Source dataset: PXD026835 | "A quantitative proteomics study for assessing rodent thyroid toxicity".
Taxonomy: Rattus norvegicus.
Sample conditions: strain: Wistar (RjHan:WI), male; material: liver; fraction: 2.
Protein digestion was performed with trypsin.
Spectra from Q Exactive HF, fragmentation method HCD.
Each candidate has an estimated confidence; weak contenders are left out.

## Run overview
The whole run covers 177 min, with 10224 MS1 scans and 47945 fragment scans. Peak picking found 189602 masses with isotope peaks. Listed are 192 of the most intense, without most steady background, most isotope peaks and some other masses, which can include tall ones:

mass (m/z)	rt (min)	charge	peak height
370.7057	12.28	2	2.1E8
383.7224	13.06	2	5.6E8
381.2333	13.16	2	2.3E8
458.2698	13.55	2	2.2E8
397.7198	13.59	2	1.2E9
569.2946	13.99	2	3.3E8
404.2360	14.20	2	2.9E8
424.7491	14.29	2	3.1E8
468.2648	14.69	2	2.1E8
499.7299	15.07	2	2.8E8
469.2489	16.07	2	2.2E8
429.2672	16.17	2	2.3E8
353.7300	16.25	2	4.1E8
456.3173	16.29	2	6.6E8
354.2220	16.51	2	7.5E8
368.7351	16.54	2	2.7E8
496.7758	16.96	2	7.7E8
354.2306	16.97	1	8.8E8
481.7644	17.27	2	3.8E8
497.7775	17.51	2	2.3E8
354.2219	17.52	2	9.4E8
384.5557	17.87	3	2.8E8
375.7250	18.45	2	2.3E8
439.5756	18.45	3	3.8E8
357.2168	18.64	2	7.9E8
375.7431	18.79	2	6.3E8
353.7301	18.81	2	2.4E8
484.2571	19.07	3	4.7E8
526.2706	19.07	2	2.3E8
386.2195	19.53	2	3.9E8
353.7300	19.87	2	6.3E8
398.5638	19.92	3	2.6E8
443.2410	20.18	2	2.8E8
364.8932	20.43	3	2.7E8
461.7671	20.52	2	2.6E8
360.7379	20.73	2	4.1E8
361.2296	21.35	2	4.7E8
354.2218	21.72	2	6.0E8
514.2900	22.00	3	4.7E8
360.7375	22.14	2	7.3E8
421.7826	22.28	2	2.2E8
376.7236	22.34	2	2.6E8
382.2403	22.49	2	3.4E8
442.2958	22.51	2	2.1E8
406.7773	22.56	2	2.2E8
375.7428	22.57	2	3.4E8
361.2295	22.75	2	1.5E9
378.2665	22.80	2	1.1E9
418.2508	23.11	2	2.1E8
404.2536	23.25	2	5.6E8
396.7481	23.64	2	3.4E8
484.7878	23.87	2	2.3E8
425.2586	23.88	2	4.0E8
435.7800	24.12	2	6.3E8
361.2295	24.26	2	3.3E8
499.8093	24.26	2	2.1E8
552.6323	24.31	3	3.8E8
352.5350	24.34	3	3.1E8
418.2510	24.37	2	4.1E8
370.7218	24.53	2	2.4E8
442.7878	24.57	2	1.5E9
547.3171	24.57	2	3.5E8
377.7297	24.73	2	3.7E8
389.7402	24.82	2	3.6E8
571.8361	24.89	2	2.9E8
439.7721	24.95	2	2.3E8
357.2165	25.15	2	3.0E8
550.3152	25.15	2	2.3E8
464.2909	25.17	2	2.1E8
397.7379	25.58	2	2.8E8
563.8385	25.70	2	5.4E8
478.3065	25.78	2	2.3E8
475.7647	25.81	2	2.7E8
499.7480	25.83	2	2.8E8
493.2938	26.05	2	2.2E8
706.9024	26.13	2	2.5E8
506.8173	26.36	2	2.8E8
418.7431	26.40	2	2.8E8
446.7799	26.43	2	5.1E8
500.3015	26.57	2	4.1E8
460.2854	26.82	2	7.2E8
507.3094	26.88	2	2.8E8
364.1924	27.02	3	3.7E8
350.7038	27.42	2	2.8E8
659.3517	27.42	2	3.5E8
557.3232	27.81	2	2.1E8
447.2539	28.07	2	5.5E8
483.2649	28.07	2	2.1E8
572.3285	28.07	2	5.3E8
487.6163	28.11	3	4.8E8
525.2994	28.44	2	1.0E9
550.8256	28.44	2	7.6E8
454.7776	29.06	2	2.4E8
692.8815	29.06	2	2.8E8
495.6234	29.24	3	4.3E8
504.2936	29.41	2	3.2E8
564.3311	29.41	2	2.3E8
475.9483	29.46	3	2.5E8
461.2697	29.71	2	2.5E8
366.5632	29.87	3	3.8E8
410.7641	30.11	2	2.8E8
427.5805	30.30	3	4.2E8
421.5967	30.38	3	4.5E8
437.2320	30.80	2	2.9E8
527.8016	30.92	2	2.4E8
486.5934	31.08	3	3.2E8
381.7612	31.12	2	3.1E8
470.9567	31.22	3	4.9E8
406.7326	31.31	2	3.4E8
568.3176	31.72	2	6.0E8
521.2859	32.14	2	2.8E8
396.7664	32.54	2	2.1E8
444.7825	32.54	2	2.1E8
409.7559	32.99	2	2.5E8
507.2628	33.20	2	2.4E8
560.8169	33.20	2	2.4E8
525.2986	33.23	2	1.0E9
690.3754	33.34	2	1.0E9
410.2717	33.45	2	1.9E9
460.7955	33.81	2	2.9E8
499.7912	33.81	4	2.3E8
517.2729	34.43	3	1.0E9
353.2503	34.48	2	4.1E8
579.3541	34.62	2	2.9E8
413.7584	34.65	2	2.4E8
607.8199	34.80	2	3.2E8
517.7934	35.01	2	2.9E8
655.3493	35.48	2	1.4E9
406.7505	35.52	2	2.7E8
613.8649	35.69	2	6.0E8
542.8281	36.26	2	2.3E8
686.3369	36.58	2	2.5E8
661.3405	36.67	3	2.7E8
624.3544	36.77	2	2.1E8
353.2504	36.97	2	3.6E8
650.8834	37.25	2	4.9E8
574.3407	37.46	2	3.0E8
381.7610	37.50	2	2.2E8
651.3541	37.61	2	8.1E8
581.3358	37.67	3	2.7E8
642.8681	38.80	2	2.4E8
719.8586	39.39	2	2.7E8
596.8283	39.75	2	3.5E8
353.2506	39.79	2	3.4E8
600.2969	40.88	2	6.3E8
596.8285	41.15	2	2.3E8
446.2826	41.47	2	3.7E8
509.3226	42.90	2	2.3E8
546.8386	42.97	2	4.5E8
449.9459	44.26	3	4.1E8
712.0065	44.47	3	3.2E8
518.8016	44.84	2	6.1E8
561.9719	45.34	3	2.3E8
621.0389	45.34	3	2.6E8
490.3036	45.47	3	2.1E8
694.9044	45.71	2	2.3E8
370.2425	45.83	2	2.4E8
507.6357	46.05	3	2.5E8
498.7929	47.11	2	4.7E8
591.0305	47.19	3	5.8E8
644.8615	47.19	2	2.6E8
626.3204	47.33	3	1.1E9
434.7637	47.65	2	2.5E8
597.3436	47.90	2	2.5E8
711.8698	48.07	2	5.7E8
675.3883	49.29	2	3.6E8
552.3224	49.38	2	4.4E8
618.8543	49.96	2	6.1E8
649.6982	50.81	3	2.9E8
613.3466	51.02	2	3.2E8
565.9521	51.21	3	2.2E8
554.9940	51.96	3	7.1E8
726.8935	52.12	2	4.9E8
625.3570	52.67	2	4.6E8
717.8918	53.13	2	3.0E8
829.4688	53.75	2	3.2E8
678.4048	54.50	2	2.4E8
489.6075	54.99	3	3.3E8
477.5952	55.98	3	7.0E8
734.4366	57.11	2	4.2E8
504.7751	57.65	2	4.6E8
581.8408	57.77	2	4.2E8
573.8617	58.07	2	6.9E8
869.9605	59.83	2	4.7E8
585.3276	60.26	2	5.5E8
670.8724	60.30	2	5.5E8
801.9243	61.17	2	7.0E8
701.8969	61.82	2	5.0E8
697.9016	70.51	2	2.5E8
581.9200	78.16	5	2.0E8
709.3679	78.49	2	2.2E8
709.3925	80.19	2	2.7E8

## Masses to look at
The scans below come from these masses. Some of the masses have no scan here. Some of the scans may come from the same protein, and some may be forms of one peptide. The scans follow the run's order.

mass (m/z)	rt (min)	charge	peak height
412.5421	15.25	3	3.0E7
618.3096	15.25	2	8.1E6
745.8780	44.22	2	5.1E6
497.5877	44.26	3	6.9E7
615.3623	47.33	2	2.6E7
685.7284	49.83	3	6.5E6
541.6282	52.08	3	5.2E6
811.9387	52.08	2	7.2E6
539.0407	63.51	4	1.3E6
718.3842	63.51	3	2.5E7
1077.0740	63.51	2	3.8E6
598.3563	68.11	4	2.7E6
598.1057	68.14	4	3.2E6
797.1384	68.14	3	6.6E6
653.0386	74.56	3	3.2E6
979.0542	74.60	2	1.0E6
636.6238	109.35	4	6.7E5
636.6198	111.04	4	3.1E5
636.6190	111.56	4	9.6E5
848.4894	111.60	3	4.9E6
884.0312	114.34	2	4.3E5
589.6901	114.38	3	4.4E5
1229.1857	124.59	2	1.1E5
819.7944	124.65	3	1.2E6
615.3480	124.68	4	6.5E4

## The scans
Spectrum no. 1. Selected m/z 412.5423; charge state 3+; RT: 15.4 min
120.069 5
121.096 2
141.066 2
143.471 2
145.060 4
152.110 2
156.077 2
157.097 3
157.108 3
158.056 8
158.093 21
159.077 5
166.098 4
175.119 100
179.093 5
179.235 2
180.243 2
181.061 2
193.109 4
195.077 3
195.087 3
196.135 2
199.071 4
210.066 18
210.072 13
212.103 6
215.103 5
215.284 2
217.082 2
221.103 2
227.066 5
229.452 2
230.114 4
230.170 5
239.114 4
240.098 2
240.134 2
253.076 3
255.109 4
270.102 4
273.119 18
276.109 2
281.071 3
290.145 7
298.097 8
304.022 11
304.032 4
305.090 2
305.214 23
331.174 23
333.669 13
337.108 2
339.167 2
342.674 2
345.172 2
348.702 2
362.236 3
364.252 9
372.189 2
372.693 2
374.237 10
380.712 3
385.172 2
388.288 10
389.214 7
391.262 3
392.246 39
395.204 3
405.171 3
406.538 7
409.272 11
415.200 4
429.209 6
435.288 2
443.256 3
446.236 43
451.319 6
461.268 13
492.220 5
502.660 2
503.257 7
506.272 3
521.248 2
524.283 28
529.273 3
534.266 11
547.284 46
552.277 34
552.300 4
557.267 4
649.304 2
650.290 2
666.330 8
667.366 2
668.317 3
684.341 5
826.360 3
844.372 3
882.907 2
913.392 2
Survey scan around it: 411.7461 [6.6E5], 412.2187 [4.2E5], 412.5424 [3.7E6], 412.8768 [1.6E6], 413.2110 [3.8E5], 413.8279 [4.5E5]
Call: [TMTpro]-SC[Carbamidomethyl]HTGVDR
Estimated confidence: secure
Assignments:
ion	m/z
internal TG-H2O	141.066
internal GV	157.097
y_1-H2O	157.108
y_1-NH3	158.093
internal TG	159.077
y_1	175.119
internal VD	215.103
internal HT-H2O	221.103
internal HT	239.114
internal C[Carbamidomethyl]H-CO	270.102
y_2-NH3	273.119
y_2	290.145
internal C[Carbamidomethyl]H	298.097
intact tag	305.214
y_6-H2O(2+)	333.669
y_6(2+)	342.674
b_3(2+)	345.172
a_1	364.252
y_3-NH3	372.189
y_3	389.214
b_1	392.246
internal HTGV	395.204
p-H2O(3+)	406.538
b_5-H2O(2+)	415.200
y_4-NH3	429.209
y_4	446.236
a_2	524.283
y_5-H2O	529.273
b_2-H2O	534.266
y_5	547.284
b_2	552.277
y_6-H2O	666.330
y_6	684.341
y_7-H2O	826.360
y_7	844.372

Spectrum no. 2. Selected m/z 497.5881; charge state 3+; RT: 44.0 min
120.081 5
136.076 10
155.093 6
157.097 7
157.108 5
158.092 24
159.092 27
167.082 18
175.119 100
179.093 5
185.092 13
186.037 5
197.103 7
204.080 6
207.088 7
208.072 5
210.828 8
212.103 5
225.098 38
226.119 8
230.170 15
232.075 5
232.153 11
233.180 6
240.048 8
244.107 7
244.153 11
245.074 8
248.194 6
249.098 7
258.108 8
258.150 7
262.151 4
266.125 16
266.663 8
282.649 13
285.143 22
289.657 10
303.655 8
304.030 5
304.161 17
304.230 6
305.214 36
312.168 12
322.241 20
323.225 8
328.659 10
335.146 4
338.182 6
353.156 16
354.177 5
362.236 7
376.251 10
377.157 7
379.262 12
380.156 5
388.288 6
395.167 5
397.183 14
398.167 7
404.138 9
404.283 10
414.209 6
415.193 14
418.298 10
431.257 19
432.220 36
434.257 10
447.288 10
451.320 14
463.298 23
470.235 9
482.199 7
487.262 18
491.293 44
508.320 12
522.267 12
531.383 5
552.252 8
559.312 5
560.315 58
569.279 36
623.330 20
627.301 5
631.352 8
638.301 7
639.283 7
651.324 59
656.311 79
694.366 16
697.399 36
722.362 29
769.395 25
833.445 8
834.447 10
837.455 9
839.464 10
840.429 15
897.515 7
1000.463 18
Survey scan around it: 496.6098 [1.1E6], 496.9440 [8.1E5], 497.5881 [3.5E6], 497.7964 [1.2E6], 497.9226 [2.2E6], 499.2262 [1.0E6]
Call: [TMTpro]-WC[Carbamidomethyl]ALSHQER
Estimated confidence: secure
Assignments:
ion	m/z
y_1-H2O	157.108
y_1-NH3	158.092
imm. W	159.092
y_1	175.119
internal SH-CO	197.103
internal C[Carbamidomethyl]A-CO	204.080
internal SH-H2O	207.088
internal SH	225.098
internal C[Carbamidomethyl]A	232.075
internal QE	258.108
internal HQ	266.125
y_4(2+)	285.143
y_2	304.161
intact tag	305.214
y_5(2+)	328.659
internal SHQ-H2O	335.146
internal LSH	338.182
internal SHQ	353.156
internal HQE-H2O	377.157
internal HQE	395.167
y_3-H2O	414.209
y_3-NH3	415.193
y_3	432.220
a_1	463.298
internal SHQE	482.199
b_1	491.293
y_4-NH3	552.252
y_4	569.279
a_2	623.330
y_5-H2O	638.301
y_5-NH3	639.283
b_2	651.324
y_5	656.311
a_3	694.366
b_3	722.362
y_6	769.395
y_7	840.429
y_8	1000.463

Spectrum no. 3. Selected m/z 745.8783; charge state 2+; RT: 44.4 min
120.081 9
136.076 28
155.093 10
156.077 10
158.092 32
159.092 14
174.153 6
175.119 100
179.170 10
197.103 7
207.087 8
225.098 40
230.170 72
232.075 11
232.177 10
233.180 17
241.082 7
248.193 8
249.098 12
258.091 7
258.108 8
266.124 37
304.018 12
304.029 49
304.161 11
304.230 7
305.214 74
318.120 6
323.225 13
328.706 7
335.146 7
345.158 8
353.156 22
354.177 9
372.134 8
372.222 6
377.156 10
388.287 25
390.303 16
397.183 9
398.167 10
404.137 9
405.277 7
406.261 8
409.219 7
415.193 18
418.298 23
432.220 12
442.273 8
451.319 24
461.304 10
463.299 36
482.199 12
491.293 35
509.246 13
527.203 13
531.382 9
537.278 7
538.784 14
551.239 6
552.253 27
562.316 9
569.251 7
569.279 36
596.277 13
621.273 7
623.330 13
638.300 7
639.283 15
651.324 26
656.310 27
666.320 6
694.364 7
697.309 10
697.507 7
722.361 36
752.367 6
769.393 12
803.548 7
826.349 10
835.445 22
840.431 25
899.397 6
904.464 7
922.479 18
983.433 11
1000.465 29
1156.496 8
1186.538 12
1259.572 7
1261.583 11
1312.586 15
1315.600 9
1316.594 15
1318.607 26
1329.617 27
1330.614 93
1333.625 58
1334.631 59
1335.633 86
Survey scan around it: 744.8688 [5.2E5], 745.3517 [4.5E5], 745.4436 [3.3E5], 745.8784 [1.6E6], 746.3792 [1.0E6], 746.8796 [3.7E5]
The same neutral mass as scan 2, in a different charge state and at about the same time. The peaks in common include scan 2's y_1, y_2, y_3, y_4, y_5, y_6, y_7 and y_8.
Call: [TMTpro]-WC[Carbamidomethyl]ALSHQER
Estimated confidence: secure
Assignments:
ion	m/z
y_1-NH3	158.092
imm. W	159.092
y_1	175.119
y_2	304.161
intact tag	305.214
internal SHQ-H2O	335.146
internal C[Carbamidomethyl]AL	345.158
internal SHQ	353.156
internal ALSH	409.219
y_3-NH3	415.193
y_3	432.220
a_1	463.299
internal SHQE	482.199
b_1	491.293
y_4-NH3	552.253
y_4	569.279
a_2	623.330
y_5-H2O	638.300
y_5-NH3	639.283
b_2	651.324
y_5	656.310
a_3	694.364
b_3	722.361
y_6-NH3	752.367
y_6	769.393
b_4	835.445
y_7	840.431
b_5-H2O	904.464
b_5	922.479
y_8-NH3	983.433
y_8	1000.465

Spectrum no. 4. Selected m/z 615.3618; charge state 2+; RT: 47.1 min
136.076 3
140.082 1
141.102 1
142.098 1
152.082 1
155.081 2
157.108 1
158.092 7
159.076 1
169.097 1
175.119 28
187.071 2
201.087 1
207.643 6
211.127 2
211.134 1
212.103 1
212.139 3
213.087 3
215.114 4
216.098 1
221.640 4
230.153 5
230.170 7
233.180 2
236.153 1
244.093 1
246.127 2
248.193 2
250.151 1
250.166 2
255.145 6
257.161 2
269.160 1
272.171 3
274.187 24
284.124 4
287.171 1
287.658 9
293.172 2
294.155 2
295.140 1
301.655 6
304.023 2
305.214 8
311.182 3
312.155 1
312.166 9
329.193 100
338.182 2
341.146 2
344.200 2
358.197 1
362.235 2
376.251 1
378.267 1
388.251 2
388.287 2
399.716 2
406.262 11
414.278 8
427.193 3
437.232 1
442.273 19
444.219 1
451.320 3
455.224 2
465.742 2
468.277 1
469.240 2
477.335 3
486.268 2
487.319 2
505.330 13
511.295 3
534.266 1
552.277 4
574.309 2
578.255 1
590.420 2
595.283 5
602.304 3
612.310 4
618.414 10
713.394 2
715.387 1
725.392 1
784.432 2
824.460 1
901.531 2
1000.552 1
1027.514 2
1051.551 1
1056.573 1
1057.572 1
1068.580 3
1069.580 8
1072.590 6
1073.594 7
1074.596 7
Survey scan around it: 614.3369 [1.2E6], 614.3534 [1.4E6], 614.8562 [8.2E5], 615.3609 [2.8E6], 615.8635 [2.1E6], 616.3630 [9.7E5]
Call: [TMTpro]-TVLPADGPR
Estimated confidence: secure
Assignments:
ion	m/z
internal PA-CO	141.102
internal GP	155.081
y_1-H2O	157.108
y_1-NH3	158.092
internal AD-CO	159.076
internal PA	169.097
y_1	175.119
internal AD	187.071
internal ADG	244.093
y_2-NH3	255.145
y_2	272.171
internal PAD	284.124
intact tag	305.214
y_3-H2O	311.182
y_3-NH3	312.166
y_3	329.193
internal PADG	341.146
a_1	378.267
b_1	406.262
y_4-NH3	427.193
y_4	444.219
a_2	477.335
b_2-H2O	487.319
b_2	505.330
a_3	590.420
y_6-NH3	595.283
y_6	612.310
b_3	618.414
y_7	725.392
y_8	824.460
b_6	901.531

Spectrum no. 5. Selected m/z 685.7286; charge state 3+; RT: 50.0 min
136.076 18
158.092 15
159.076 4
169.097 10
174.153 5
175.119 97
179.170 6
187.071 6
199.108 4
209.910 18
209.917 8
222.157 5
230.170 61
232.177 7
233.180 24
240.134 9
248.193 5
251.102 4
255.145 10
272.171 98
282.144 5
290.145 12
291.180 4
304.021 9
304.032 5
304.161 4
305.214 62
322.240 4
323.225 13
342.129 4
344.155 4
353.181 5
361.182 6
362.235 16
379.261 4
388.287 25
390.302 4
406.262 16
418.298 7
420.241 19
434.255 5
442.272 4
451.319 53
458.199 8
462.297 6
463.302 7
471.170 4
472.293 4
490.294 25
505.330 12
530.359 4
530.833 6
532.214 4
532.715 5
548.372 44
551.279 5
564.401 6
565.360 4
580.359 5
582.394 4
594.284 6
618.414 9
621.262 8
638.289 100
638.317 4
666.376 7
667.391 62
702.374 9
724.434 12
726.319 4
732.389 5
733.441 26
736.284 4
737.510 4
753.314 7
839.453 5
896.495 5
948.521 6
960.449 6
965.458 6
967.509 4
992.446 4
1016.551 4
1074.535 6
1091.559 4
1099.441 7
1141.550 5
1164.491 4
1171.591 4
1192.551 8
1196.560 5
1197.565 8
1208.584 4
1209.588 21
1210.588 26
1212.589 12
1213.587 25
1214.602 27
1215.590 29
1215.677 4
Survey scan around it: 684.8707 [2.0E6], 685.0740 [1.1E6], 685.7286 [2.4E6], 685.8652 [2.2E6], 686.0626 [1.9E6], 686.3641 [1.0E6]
Call: [TMTpro]-K[TMTpro]TSYQDC[Carbamidomethyl]IK[TMTpro]
Estimated confidence: probable
Assignments:
ion	m/z
imm. Y	136.076
intact tag	305.214
y_4(2+)	420.241
y_1	451.319
b_3(2+)	463.302
y_2	564.401
b_6(2+)	666.376
y_3	724.434
b_1	737.510
y_4	839.453
y_5	967.509
Probably mixed in: [TMTpro]-TVIDYNGER, charge 2, m/z 685.86; its peaks: y_1 175.119, y_2 304.161, y_3 361.182, b_2 505.330, b_3 618.414, y_5 638.289, b_4 733.441, y_6 753.314

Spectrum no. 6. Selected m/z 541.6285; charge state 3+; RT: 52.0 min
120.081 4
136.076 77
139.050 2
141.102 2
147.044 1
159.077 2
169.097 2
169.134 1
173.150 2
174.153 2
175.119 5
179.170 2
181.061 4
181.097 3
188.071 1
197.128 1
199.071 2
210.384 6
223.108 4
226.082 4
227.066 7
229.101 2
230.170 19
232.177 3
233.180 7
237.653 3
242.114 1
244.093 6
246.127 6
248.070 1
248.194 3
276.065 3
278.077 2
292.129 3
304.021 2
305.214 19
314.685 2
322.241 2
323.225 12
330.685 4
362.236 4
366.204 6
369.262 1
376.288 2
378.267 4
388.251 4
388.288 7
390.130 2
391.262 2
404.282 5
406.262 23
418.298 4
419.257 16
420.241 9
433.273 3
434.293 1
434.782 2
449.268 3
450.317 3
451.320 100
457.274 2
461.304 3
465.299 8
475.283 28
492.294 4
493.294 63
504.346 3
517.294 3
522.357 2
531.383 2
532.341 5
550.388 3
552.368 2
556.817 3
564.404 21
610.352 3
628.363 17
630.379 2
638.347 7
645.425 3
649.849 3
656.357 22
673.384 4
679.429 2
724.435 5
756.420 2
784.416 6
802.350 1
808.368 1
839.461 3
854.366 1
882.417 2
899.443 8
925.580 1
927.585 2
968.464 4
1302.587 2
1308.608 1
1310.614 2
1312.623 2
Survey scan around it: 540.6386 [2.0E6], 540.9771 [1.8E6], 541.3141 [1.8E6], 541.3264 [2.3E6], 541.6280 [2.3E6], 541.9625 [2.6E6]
Against scan 5, the neutral mass is about 432.30 Da lighter. Recurring here: that scan's y_1, y_2, y_3 and y_4.
Call: [TMTpro]-TSYQDC[Carbamidomethyl]IK[TMTpro]
Estimated confidence: secure
Assignments:
ion	m/z
imm. Y	136.076
internal QD	244.093
internal DC[Carbamidomethyl]-CO	248.070
internal DC[Carbamidomethyl]	276.065
internal YQ	292.129
intact tag	305.214
a_1	378.267
b_1	406.262
y_1-NH3	434.293
y_1	451.320
a_2	465.299
b_2-H2O	475.283
b_2	493.294
y_2	564.404
a_3	628.363
b_3-H2O	638.347
b_3	656.357
y_3	724.435
a_4	756.420
b_4	784.416
y_4	839.461
b_5-NH3	882.417
b_5	899.443

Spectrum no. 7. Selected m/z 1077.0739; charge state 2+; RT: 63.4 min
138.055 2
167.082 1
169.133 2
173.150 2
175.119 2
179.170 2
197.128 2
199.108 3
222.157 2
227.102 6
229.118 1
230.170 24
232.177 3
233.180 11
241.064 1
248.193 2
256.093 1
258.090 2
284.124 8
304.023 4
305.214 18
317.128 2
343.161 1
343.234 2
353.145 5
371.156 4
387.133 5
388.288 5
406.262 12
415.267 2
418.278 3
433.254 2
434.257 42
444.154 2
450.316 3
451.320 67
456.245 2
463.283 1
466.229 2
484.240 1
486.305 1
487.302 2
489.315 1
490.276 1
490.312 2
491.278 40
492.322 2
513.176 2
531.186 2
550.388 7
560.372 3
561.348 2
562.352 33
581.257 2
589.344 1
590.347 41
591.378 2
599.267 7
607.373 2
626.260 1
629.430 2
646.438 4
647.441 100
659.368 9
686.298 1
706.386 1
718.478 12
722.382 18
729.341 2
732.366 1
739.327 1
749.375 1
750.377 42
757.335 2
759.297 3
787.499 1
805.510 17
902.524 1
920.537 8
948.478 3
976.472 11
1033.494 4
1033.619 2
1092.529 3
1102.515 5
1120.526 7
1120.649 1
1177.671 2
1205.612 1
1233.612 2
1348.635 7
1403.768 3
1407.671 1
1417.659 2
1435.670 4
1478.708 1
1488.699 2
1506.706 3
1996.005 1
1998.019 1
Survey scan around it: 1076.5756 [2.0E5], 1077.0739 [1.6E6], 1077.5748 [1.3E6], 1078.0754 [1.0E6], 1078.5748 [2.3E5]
Call: [TMTpro]-EGVC[Carbamidomethyl]PEGSIDSAPVK[TMTpro]
Estimated confidence: secure
Assignments:
ion	m/z
internal PV-CO	169.133
internal PV	197.128
internal PE-CO	199.108
internal PE	227.102
internal ID	229.118
internal C[Carbamidomethyl]P	258.090
internal PEG	284.124
intact tag	305.214
internal GVC[Carbamidomethyl]	317.128
internal PEGS	371.156
internal C[Carbamidomethyl]PE	387.133
a_1	406.262
b_1	434.257
internal C[Carbamidomethyl]PEG	444.154
y_1	451.320
a_2	463.283
internal PEGSI	484.240
b_2	491.278
y_2	550.388
a_3	562.352
y_9(2+)	589.344
b_3	590.347
internal PEGSID	599.267
y_3-H2O	629.430
y_3	647.441
y_4	718.478
a_4	722.382
b_4-H2O	732.366
b_4	750.377
y_5-H2O	787.499
y_5	805.510
y_6-H2O	902.524
y_6	920.537
a_6	948.478
b_6	976.472
b_7	1033.494
y_7	1033.619
a_8	1092.529
b_8-H2O	1102.515
b_8	1120.526
y_8	1120.649
y_9	1177.671
a_9	1205.612
b_9	1233.612
b_10	1348.635
y_11	1403.768
a_11	1407.671
b_11-H2O	1417.659
b_11	1435.670
a_12	1478.708
b_12-H2O	1488.699
b_12	1506.706

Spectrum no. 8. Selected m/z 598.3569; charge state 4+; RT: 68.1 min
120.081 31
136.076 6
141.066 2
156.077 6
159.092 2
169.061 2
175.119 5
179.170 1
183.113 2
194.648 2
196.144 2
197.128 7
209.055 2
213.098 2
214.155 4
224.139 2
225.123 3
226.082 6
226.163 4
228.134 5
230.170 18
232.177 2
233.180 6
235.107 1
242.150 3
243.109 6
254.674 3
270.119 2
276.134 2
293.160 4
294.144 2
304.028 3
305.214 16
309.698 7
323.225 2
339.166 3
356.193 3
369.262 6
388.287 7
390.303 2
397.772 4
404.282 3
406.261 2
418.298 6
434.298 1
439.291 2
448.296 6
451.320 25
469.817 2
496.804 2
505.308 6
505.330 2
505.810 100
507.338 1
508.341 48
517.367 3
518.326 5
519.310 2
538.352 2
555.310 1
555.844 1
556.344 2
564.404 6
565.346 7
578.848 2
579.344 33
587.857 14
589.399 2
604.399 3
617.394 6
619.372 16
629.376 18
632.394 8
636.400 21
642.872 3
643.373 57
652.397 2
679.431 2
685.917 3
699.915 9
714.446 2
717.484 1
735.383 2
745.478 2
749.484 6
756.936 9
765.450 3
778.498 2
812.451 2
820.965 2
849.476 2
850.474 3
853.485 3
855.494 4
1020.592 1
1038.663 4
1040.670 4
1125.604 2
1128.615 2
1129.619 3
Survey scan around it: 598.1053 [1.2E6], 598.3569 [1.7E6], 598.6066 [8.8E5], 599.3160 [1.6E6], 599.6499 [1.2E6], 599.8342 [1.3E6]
Call: [TMTpro]-K[TMTpro]GTDFQLNQLQGK[TMTpro] selected as M+1
Estimated confidence: secure
Assignments:
ion	m/z
imm. F	120.081
internal QL-CO	214.155
y_1(2+)	226.163
internal LN	228.134
internal QL	242.150
internal NQ	243.109
y_2(2+)	254.674
internal FQ	276.134
intact tag	305.214
internal QLN	356.193
b_1(2+)	369.262
b_2(2+)	397.772
b_3-H2O(2+)	439.291
b_3(2+)	448.296
y_1	451.320
b_4-H2O(2+)	496.804
b_4(2+)	505.810
y_2	508.341
b_5(2+)	579.344
y_3-NH3	619.372
y_3	636.400
b_6(2+)	643.373
b_7(2+)	699.915
y_4	749.484
b_8(2+)	756.936
b_9-NH3(2+)	812.451
b_9(2+)	820.965

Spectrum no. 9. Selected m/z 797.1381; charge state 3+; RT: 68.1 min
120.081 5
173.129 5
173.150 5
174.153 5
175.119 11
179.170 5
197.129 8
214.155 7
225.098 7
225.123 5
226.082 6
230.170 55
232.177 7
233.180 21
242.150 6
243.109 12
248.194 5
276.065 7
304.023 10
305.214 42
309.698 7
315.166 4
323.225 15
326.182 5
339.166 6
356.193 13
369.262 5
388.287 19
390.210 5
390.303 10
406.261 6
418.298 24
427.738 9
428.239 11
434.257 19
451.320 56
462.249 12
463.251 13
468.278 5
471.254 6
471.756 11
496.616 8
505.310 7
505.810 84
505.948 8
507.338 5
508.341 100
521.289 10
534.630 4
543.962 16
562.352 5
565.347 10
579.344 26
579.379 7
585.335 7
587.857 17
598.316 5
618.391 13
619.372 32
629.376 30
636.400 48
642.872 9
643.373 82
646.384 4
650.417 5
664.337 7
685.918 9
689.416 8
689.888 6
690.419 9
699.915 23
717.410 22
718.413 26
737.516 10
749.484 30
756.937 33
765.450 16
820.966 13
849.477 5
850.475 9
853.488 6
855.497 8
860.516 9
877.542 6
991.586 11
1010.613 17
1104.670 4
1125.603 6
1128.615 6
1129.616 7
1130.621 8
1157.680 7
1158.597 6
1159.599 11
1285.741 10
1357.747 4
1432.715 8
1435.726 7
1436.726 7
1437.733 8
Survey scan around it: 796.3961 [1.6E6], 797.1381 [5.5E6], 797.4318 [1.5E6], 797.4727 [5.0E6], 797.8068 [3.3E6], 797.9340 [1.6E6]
Call: [TMTpro]-K[TMTpro]GTDFQLNQLQGK[TMTpro]
Estimated confidence: secure
Assignments:
ion	m/z
imm. F	120.081
internal QL-CO	214.155
internal QL	242.150
internal NQ	243.109
intact tag	305.214
internal QLN	356.193
b_1(2+)	369.262
y_1	451.320
b_4(2+)	505.810
y_2	508.341
b_5(2+)	579.344
y_3-H2O	618.391
y_3-NH3	619.372
y_3	636.400
b_6(2+)	643.373
b_7(2+)	699.915
b_1	737.516
y_4	749.484
b_8(2+)	756.937
b_9(2+)	820.966
y_5-NH3	860.516
y_5	877.542
y_6	991.586
b_4	1010.613
y_7	1104.670
b_5	1157.680
b_6	1285.741

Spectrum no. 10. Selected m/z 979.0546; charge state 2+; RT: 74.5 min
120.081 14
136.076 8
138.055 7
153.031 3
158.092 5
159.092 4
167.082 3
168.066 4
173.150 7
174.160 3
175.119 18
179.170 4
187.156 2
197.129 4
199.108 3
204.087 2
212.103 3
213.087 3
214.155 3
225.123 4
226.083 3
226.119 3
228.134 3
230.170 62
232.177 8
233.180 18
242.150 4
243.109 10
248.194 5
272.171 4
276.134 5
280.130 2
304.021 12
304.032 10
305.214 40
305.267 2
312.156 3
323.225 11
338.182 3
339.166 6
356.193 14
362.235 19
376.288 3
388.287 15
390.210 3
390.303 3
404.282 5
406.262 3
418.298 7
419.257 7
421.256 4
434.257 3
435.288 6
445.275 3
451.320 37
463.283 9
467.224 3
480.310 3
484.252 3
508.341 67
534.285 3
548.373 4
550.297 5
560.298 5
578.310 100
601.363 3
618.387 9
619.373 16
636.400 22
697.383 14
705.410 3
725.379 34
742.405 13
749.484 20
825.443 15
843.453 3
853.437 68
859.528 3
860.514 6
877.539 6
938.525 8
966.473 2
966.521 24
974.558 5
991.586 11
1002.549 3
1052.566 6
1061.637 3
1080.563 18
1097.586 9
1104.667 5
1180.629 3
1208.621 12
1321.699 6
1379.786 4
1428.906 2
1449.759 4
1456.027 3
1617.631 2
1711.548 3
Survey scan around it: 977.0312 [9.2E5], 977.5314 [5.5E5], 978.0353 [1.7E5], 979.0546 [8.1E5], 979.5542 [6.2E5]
Relative to scan 9, the neutral mass is about 432.30 Da lighter. The peaks in common include that scan's y_1, y_2, y_3, y_4, y_5, y_6 and y_7. Moved by the same mass: that scan's b_4 to 578.310 (b_3 here), b_5 to 725.379 (b_4 here), b_6 to 853.437 (b_5 here).
Call: [TMTpro]-GTDFQLNQLQGK[TMTpro]
Estimated confidence: secure
Assignments:
ion	m/z
imm. F	120.081
internal QL-CO	214.155
internal LN	228.134
internal QL	242.150
internal NQ	243.109
internal FQ	276.134
intact tag	305.214
internal QLN	356.193
b_1	362.235
a_2	435.288
b_2-H2O	445.275
y_1	451.320
b_2	463.283
internal QLNQ	484.252
y_2	508.341
b_3-H2O	560.298
b_3	578.310
y_3-H2O	618.387
y_3-NH3	619.373
y_3	636.400
a_4	697.383
b_4	725.379
y_4	749.484
a_5	825.443
b_5	853.437
y_5-NH3	860.514
y_5	877.539
a_6	938.525
b_6	966.521
y_6-NH3	974.558
y_6	991.586
a_7	1052.566
b_7	1080.563
y_7	1104.667
a_8	1180.629
b_8	1208.621
b_9	1321.699
y_9	1379.786
b_10	1449.759

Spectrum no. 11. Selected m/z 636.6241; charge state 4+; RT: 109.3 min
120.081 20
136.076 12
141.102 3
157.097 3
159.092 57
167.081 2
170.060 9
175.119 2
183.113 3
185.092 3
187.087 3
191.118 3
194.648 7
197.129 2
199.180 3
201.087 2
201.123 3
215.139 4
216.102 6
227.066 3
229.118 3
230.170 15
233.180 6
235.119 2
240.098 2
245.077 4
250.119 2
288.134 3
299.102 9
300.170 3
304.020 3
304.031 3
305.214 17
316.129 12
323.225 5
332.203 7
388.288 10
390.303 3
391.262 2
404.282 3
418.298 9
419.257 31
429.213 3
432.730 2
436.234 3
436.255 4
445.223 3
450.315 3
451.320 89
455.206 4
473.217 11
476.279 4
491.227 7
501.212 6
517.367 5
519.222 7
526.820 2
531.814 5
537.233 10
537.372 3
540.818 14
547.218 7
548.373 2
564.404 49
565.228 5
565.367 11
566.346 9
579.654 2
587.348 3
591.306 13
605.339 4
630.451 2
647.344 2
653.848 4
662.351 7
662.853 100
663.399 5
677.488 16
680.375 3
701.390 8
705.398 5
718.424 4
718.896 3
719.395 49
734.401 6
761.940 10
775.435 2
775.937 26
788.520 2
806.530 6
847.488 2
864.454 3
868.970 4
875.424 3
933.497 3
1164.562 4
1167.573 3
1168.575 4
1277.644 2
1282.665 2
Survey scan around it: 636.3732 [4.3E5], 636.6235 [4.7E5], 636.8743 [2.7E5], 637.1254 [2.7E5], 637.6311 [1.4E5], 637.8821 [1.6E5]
Call: [TMTpro]-NGDGK[TMTpro]EDLIWEILK[TMTpro] selected as M+1
Estimated confidence: secure
Assignments:
ion	m/z
imm. W	159.092
internal DL-CO	201.123
internal ED-H2O	227.066
internal DL	229.118
internal ED	245.077
internal WE-CO	288.134
internal IW	300.170
intact tag	305.214
internal WE	316.129
a_1	391.262
b_1	419.257
internal IWE	429.213
y_1	451.320
b_2	476.279
b_5-H2O(2+)	531.814
b_5(2+)	540.818
y_2	564.404
b_3	591.306
b_6(2+)	605.339
b_7-H2O(2+)	653.848
b_7(2+)	662.853
y_3	677.488
b_8(2+)	719.395
internal DGK[TMTpro]E	734.401
b_9(2+)	775.937
y_4-H2O	788.520
y_4	806.530
b_10(2+)	868.970
b_11(2+)	933.497

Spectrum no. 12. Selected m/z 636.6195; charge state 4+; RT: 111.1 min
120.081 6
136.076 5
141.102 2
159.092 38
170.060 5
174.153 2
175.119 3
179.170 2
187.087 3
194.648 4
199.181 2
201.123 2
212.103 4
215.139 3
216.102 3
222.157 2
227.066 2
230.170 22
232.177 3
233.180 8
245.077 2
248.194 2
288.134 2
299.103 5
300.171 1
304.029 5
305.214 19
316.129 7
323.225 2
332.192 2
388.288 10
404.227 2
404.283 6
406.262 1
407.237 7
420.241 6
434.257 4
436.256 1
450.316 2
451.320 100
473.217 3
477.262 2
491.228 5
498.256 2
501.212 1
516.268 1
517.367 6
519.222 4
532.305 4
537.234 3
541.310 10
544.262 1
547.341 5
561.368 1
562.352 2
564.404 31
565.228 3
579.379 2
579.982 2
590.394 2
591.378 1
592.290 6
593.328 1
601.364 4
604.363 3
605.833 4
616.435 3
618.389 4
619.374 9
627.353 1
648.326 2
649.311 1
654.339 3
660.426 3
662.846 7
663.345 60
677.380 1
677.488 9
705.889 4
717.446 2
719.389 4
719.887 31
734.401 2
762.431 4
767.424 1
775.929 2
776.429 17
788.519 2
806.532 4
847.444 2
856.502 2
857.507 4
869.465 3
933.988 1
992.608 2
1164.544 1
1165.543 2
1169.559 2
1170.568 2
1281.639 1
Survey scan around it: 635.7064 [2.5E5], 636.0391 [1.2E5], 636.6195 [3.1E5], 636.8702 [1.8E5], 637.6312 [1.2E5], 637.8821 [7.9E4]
Call: [TMTpro]-N[Deamidated]GDGK[TMTpro]EDLIWEILK[TMTpro]
Estimated confidence: secure
Assignments:
ion	m/z
imm. W	159.092
internal ED-H2O	227.066
internal ED	245.077
internal WE-CO	288.134
internal IW	300.171
intact tag	305.214
internal WE	316.129
b_1	420.241
y_1	451.320
b_2	477.262
b_5-H2O(2+)	532.305
b_5(2+)	541.310
internal K[TMTpro]E	562.352
y_2	564.404
b_3	592.290
internal GK[TMTpro]E-H2O	601.364
b_6(2+)	605.833
internal GK[TMTpro]E	619.374
b_4	649.311
b_7-H2O(2+)	654.339
b_7(2+)	663.345
internal K[TMTpro]ED	677.380
y_3	677.488
b_8(2+)	719.887
internal DGK[TMTpro]E	734.401
b_9-H2O(2+)	767.424
b_9(2+)	776.429
y_4-H2O	788.519
y_4	806.532
b_10(2+)	869.465
b_11(2+)	933.988
y_5	992.608

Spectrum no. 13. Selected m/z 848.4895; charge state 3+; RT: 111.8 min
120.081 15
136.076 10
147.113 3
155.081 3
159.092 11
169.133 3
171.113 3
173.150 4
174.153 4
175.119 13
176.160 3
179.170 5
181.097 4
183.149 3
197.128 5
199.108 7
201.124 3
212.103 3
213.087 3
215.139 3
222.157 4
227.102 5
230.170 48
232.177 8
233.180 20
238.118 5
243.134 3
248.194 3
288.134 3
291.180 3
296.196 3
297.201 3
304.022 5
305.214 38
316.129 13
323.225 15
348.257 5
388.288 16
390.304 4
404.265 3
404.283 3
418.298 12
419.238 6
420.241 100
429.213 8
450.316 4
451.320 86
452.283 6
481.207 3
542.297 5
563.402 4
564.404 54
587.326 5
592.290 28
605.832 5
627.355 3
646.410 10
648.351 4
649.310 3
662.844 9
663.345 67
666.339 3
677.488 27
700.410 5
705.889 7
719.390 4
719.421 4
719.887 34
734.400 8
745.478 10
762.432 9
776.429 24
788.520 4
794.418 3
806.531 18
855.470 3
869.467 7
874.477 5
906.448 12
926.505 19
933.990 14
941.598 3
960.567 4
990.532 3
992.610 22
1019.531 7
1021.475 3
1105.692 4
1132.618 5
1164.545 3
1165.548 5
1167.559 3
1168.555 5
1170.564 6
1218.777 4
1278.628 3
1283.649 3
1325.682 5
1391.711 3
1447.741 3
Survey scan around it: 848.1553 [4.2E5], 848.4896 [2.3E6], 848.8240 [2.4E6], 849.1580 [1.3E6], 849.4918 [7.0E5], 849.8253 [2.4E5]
The same neutral mass as scan 12, at another charge. Shared peaks include scan 12's b_9(2+), b_10(2+), b_11(2+), y_1, y_2, y_3, y_4 and y_5.
Call: [TMTpro]-N[Deamidated]GDGK[TMTpro]EDLIWEILK[TMTpro]
Estimated confidence: secure
Assignments:
ion	m/z
imm. W	159.092
internal EI-CO	215.139
internal EI	243.134
internal WE-CO	288.134
intact tag	305.214
internal WE	316.129
b_1	420.241
internal IWE	429.213
y_1	451.320
internal LIWE	542.297
y_2	564.404
b_3	592.290
b_6(2+)	605.832
b_4	649.310
b_7(2+)	663.345
y_3	677.488
b_8(2+)	719.887
internal DGK[TMTpro]E	734.400
b_9(2+)	776.429
y_4-H2O	788.520
y_4	806.531
b_10(2+)	869.467
b_11(2+)	933.990
b_12(2+)	990.532
y_5	992.610
y_6	1105.692
y_7	1218.777
b_7	1325.682

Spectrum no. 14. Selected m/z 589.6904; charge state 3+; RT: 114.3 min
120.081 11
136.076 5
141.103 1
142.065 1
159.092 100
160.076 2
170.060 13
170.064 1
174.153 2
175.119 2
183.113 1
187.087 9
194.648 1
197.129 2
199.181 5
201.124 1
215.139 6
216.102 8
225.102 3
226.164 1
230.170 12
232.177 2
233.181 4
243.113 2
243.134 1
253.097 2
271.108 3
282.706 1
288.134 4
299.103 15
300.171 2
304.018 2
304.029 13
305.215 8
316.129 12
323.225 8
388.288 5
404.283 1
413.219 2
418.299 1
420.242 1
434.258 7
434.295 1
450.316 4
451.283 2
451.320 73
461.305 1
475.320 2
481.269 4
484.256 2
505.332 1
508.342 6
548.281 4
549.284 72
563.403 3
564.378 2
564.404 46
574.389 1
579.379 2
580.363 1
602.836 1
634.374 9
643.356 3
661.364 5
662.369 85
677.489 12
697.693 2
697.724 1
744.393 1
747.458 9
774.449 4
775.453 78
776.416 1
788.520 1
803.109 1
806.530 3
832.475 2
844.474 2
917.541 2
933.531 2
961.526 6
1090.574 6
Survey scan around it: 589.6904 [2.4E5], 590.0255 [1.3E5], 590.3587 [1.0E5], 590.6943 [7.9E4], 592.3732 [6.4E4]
Compared with scan 13, this peptide measures about 776.40 Da lighter. Recurring here: that scan's y_1, y_2, y_3 and y_4. Moved by the same mass: scan 13's b_7 to 549.284 (b_2 here).
Call: [TMTpro]-EDLIWEILK[TMTpro]
Estimated confidence: secure
Assignments:
ion	m/z
imm. W	159.092
internal EI-CO	215.139
y_1(2+)	226.164
internal EI	243.134
y_2(2+)	282.706
internal WE-CO	288.134
internal IW	300.171
intact tag	305.215
internal WE	316.129
b_1	434.258
y_1-NH3	434.295
y_1	451.320
b_2	549.284
y_2	564.404
a_3	634.374
b_3	662.369
y_3	677.489
a_4	747.458
b_4	775.453
y_4-H2O	788.520
y_4	806.530
a_5	933.531
b_5	961.526
b_6	1090.574

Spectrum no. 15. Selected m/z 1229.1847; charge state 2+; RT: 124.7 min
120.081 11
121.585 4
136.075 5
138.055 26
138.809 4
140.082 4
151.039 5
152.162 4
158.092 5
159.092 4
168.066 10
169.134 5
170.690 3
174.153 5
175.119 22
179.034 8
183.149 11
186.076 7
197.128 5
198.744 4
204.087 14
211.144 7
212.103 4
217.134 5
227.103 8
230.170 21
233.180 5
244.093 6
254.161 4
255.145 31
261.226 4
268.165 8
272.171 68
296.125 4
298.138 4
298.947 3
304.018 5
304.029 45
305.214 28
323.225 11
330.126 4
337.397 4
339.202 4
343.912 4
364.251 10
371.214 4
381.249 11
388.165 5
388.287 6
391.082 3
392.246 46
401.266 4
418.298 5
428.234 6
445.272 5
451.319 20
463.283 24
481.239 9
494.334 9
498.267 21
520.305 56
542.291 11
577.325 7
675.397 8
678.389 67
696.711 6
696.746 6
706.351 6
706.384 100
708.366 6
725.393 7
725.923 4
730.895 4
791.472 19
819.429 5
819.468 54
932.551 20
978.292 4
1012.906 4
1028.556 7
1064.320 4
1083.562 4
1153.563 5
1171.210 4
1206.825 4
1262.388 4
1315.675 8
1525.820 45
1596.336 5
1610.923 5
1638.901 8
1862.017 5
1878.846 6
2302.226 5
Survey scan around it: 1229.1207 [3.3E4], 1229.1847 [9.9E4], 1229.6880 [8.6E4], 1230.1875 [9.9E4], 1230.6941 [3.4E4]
Call: [TMTpro]-SAGWIIPIGLLFC[Carbamidomethyl]NLPEPR
Estimated confidence: secure
Assignments:
ion	m/z
imm. F	120.081
y_1-NH3	158.092
imm. W	159.092
y_1	175.119
internal IP-CO	183.149
internal IP	211.144
internal PE	227.103
y_2-H2O	254.161
y_2-NH3	255.145
internal PIG	268.165
y_2	272.171
intact tag	305.214
a_1	364.251
internal IPIG	381.249
internal C[Carbamidomethyl]NL	388.165
b_1	392.246
b_2-H2O	445.272
b_2	463.283
y_4-NH3	481.239
internal PIGLL	494.334
y_4	498.267
b_3	520.305
a_4	678.389
b_4	706.384
y_6-NH3	708.366
y_6	725.393
a_5	791.472
b_5	819.468
b_6	932.551
y_11	1315.675
y_13	1525.820
y_14	1638.901

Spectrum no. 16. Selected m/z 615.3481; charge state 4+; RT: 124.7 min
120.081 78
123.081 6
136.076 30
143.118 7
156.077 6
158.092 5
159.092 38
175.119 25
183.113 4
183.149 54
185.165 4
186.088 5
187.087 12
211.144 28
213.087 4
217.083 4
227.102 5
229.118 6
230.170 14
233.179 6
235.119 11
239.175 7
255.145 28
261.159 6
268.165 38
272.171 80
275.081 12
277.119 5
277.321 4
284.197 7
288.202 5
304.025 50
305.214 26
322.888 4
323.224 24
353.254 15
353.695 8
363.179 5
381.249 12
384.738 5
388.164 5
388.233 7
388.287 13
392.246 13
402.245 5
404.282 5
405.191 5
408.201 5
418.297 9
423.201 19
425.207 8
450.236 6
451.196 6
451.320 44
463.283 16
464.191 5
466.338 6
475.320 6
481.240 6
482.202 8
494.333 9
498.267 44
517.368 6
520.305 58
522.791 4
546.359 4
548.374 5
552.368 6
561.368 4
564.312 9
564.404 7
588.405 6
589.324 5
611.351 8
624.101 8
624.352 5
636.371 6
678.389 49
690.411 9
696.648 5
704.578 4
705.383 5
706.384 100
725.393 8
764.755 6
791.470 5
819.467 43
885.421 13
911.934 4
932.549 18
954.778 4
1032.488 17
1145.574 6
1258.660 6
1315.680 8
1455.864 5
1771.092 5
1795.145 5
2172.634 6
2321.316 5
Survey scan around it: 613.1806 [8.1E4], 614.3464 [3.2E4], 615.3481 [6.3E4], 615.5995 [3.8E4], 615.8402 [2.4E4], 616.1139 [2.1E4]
Call: [TMTpro]-SAGWIIPIGLLFC[Carbamidomethyl]NLPEPR selected as M+1
Estimated confidence: secure
Assignments:
ion	m/z
imm. F	120.081
y_1-NH3	158.092
imm. W	159.092
y_1	175.119
internal IP-CO	183.149
internal IP	211.144
internal PE	227.102
y_2-NH3	255.145
internal LF	261.159
internal PIG	268.165
y_2	272.171
internal C[Carbamidomethyl]N	275.081
internal IGL	284.197
intact tag	305.214
internal IPIG	381.249
internal C[Carbamidomethyl]NL	388.164
b_1	392.246
b_2	463.283
y_4-NH3	481.240
internal PIGLL	494.333
y_4	498.267
b_3	520.305
y_5	611.351
a_4	678.389
b_4	706.384
y_6	725.393
a_5	791.470
b_5	819.467
y_7	885.421
b_6	932.549
y_8	1032.488
y_9	1145.574
y_10	1258.660
y_11	1315.680

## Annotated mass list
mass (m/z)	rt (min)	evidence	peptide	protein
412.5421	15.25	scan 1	[TMTpro]-SC[Carbamidomethyl]HTGVDR	Tf
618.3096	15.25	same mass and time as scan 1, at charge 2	[TMTpro]-SC[Carbamidomethyl]HTGVDR	Tf
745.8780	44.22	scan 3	[TMTpro]-WC[Carbamidomethyl]ALSHQER	Tf
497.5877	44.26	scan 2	[TMTpro]-WC[Carbamidomethyl]ALSHQER	Tf
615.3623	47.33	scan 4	[TMTpro]-TVLPADGPR	Tf
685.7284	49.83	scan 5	[TMTpro]-K[TMTpro]TSYQDC[Carbamidomethyl]IK[TMTpro]	Tf
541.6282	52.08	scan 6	[TMTpro]-TSYQDC[Carbamidomethyl]IK[TMTpro]	Tf
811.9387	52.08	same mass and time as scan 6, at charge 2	[TMTpro]-TSYQDC[Carbamidomethyl]IK[TMTpro]	Tf
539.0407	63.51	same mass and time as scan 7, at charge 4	[TMTpro]-EGVC[Carbamidomethyl]PEGSIDSAPVK[TMTpro]	Tf
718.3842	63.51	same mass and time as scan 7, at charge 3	[TMTpro]-EGVC[Carbamidomethyl]PEGSIDSAPVK[TMTpro]	Tf
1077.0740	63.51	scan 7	[TMTpro]-EGVC[Carbamidomethyl]PEGSIDSAPVK[TMTpro]	Tf
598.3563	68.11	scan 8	[TMTpro]-K[TMTpro]GTDFQLNQLQGK[TMTpro] selected as M+1	Tf
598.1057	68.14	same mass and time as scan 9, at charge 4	[TMTpro]-K[TMTpro]GTDFQLNQLQGK[TMTpro]	Tf
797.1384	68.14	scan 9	[TMTpro]-K[TMTpro]GTDFQLNQLQGK[TMTpro]	Tf
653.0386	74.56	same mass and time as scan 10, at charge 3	[TMTpro]-GTDFQLNQLQGK[TMTpro]	Tf
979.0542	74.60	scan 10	[TMTpro]-GTDFQLNQLQGK[TMTpro]	Tf
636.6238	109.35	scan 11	[TMTpro]-NGDGK[TMTpro]EDLIWEILK[TMTpro] selected as M+1	Tf
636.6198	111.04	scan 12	[TMTpro]-N[Deamidated]GDGK[TMTpro]EDLIWEILK[TMTpro]	Tf
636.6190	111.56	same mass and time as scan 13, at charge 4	[TMTpro]-N[Deamidated]GDGK[TMTpro]EDLIWEILK[TMTpro]	Tf
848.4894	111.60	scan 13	[TMTpro]-N[Deamidated]GDGK[TMTpro]EDLIWEILK[TMTpro]	Tf
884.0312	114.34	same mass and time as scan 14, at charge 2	[TMTpro]-EDLIWEILK[TMTpro]	Tf
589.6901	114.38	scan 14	[TMTpro]-EDLIWEILK[TMTpro]	Tf
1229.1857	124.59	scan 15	[TMTpro]-SAGWIIPIGLLFC[Carbamidomethyl]NLPEPR	Tf
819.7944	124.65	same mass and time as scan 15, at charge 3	[TMTpro]-SAGWIIPIGLLFC[Carbamidomethyl]NLPEPR	Tf
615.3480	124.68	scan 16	[TMTpro]-SAGWIIPIGLLFC[Carbamidomethyl]NLPEPR selected as M+1	Tf

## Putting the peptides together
- Scans 1, 2, 3, 4, 5, 6, 7, 8, 9, 10, 11, 12, 13, 14, 15 and 16: 11 peptides of Serotransferrin (Tf, P12346). These scans cover residues 47-55, 61-69, 122-134, 144-162, 274-287, 347-370 and 470-477 of its 698 residues.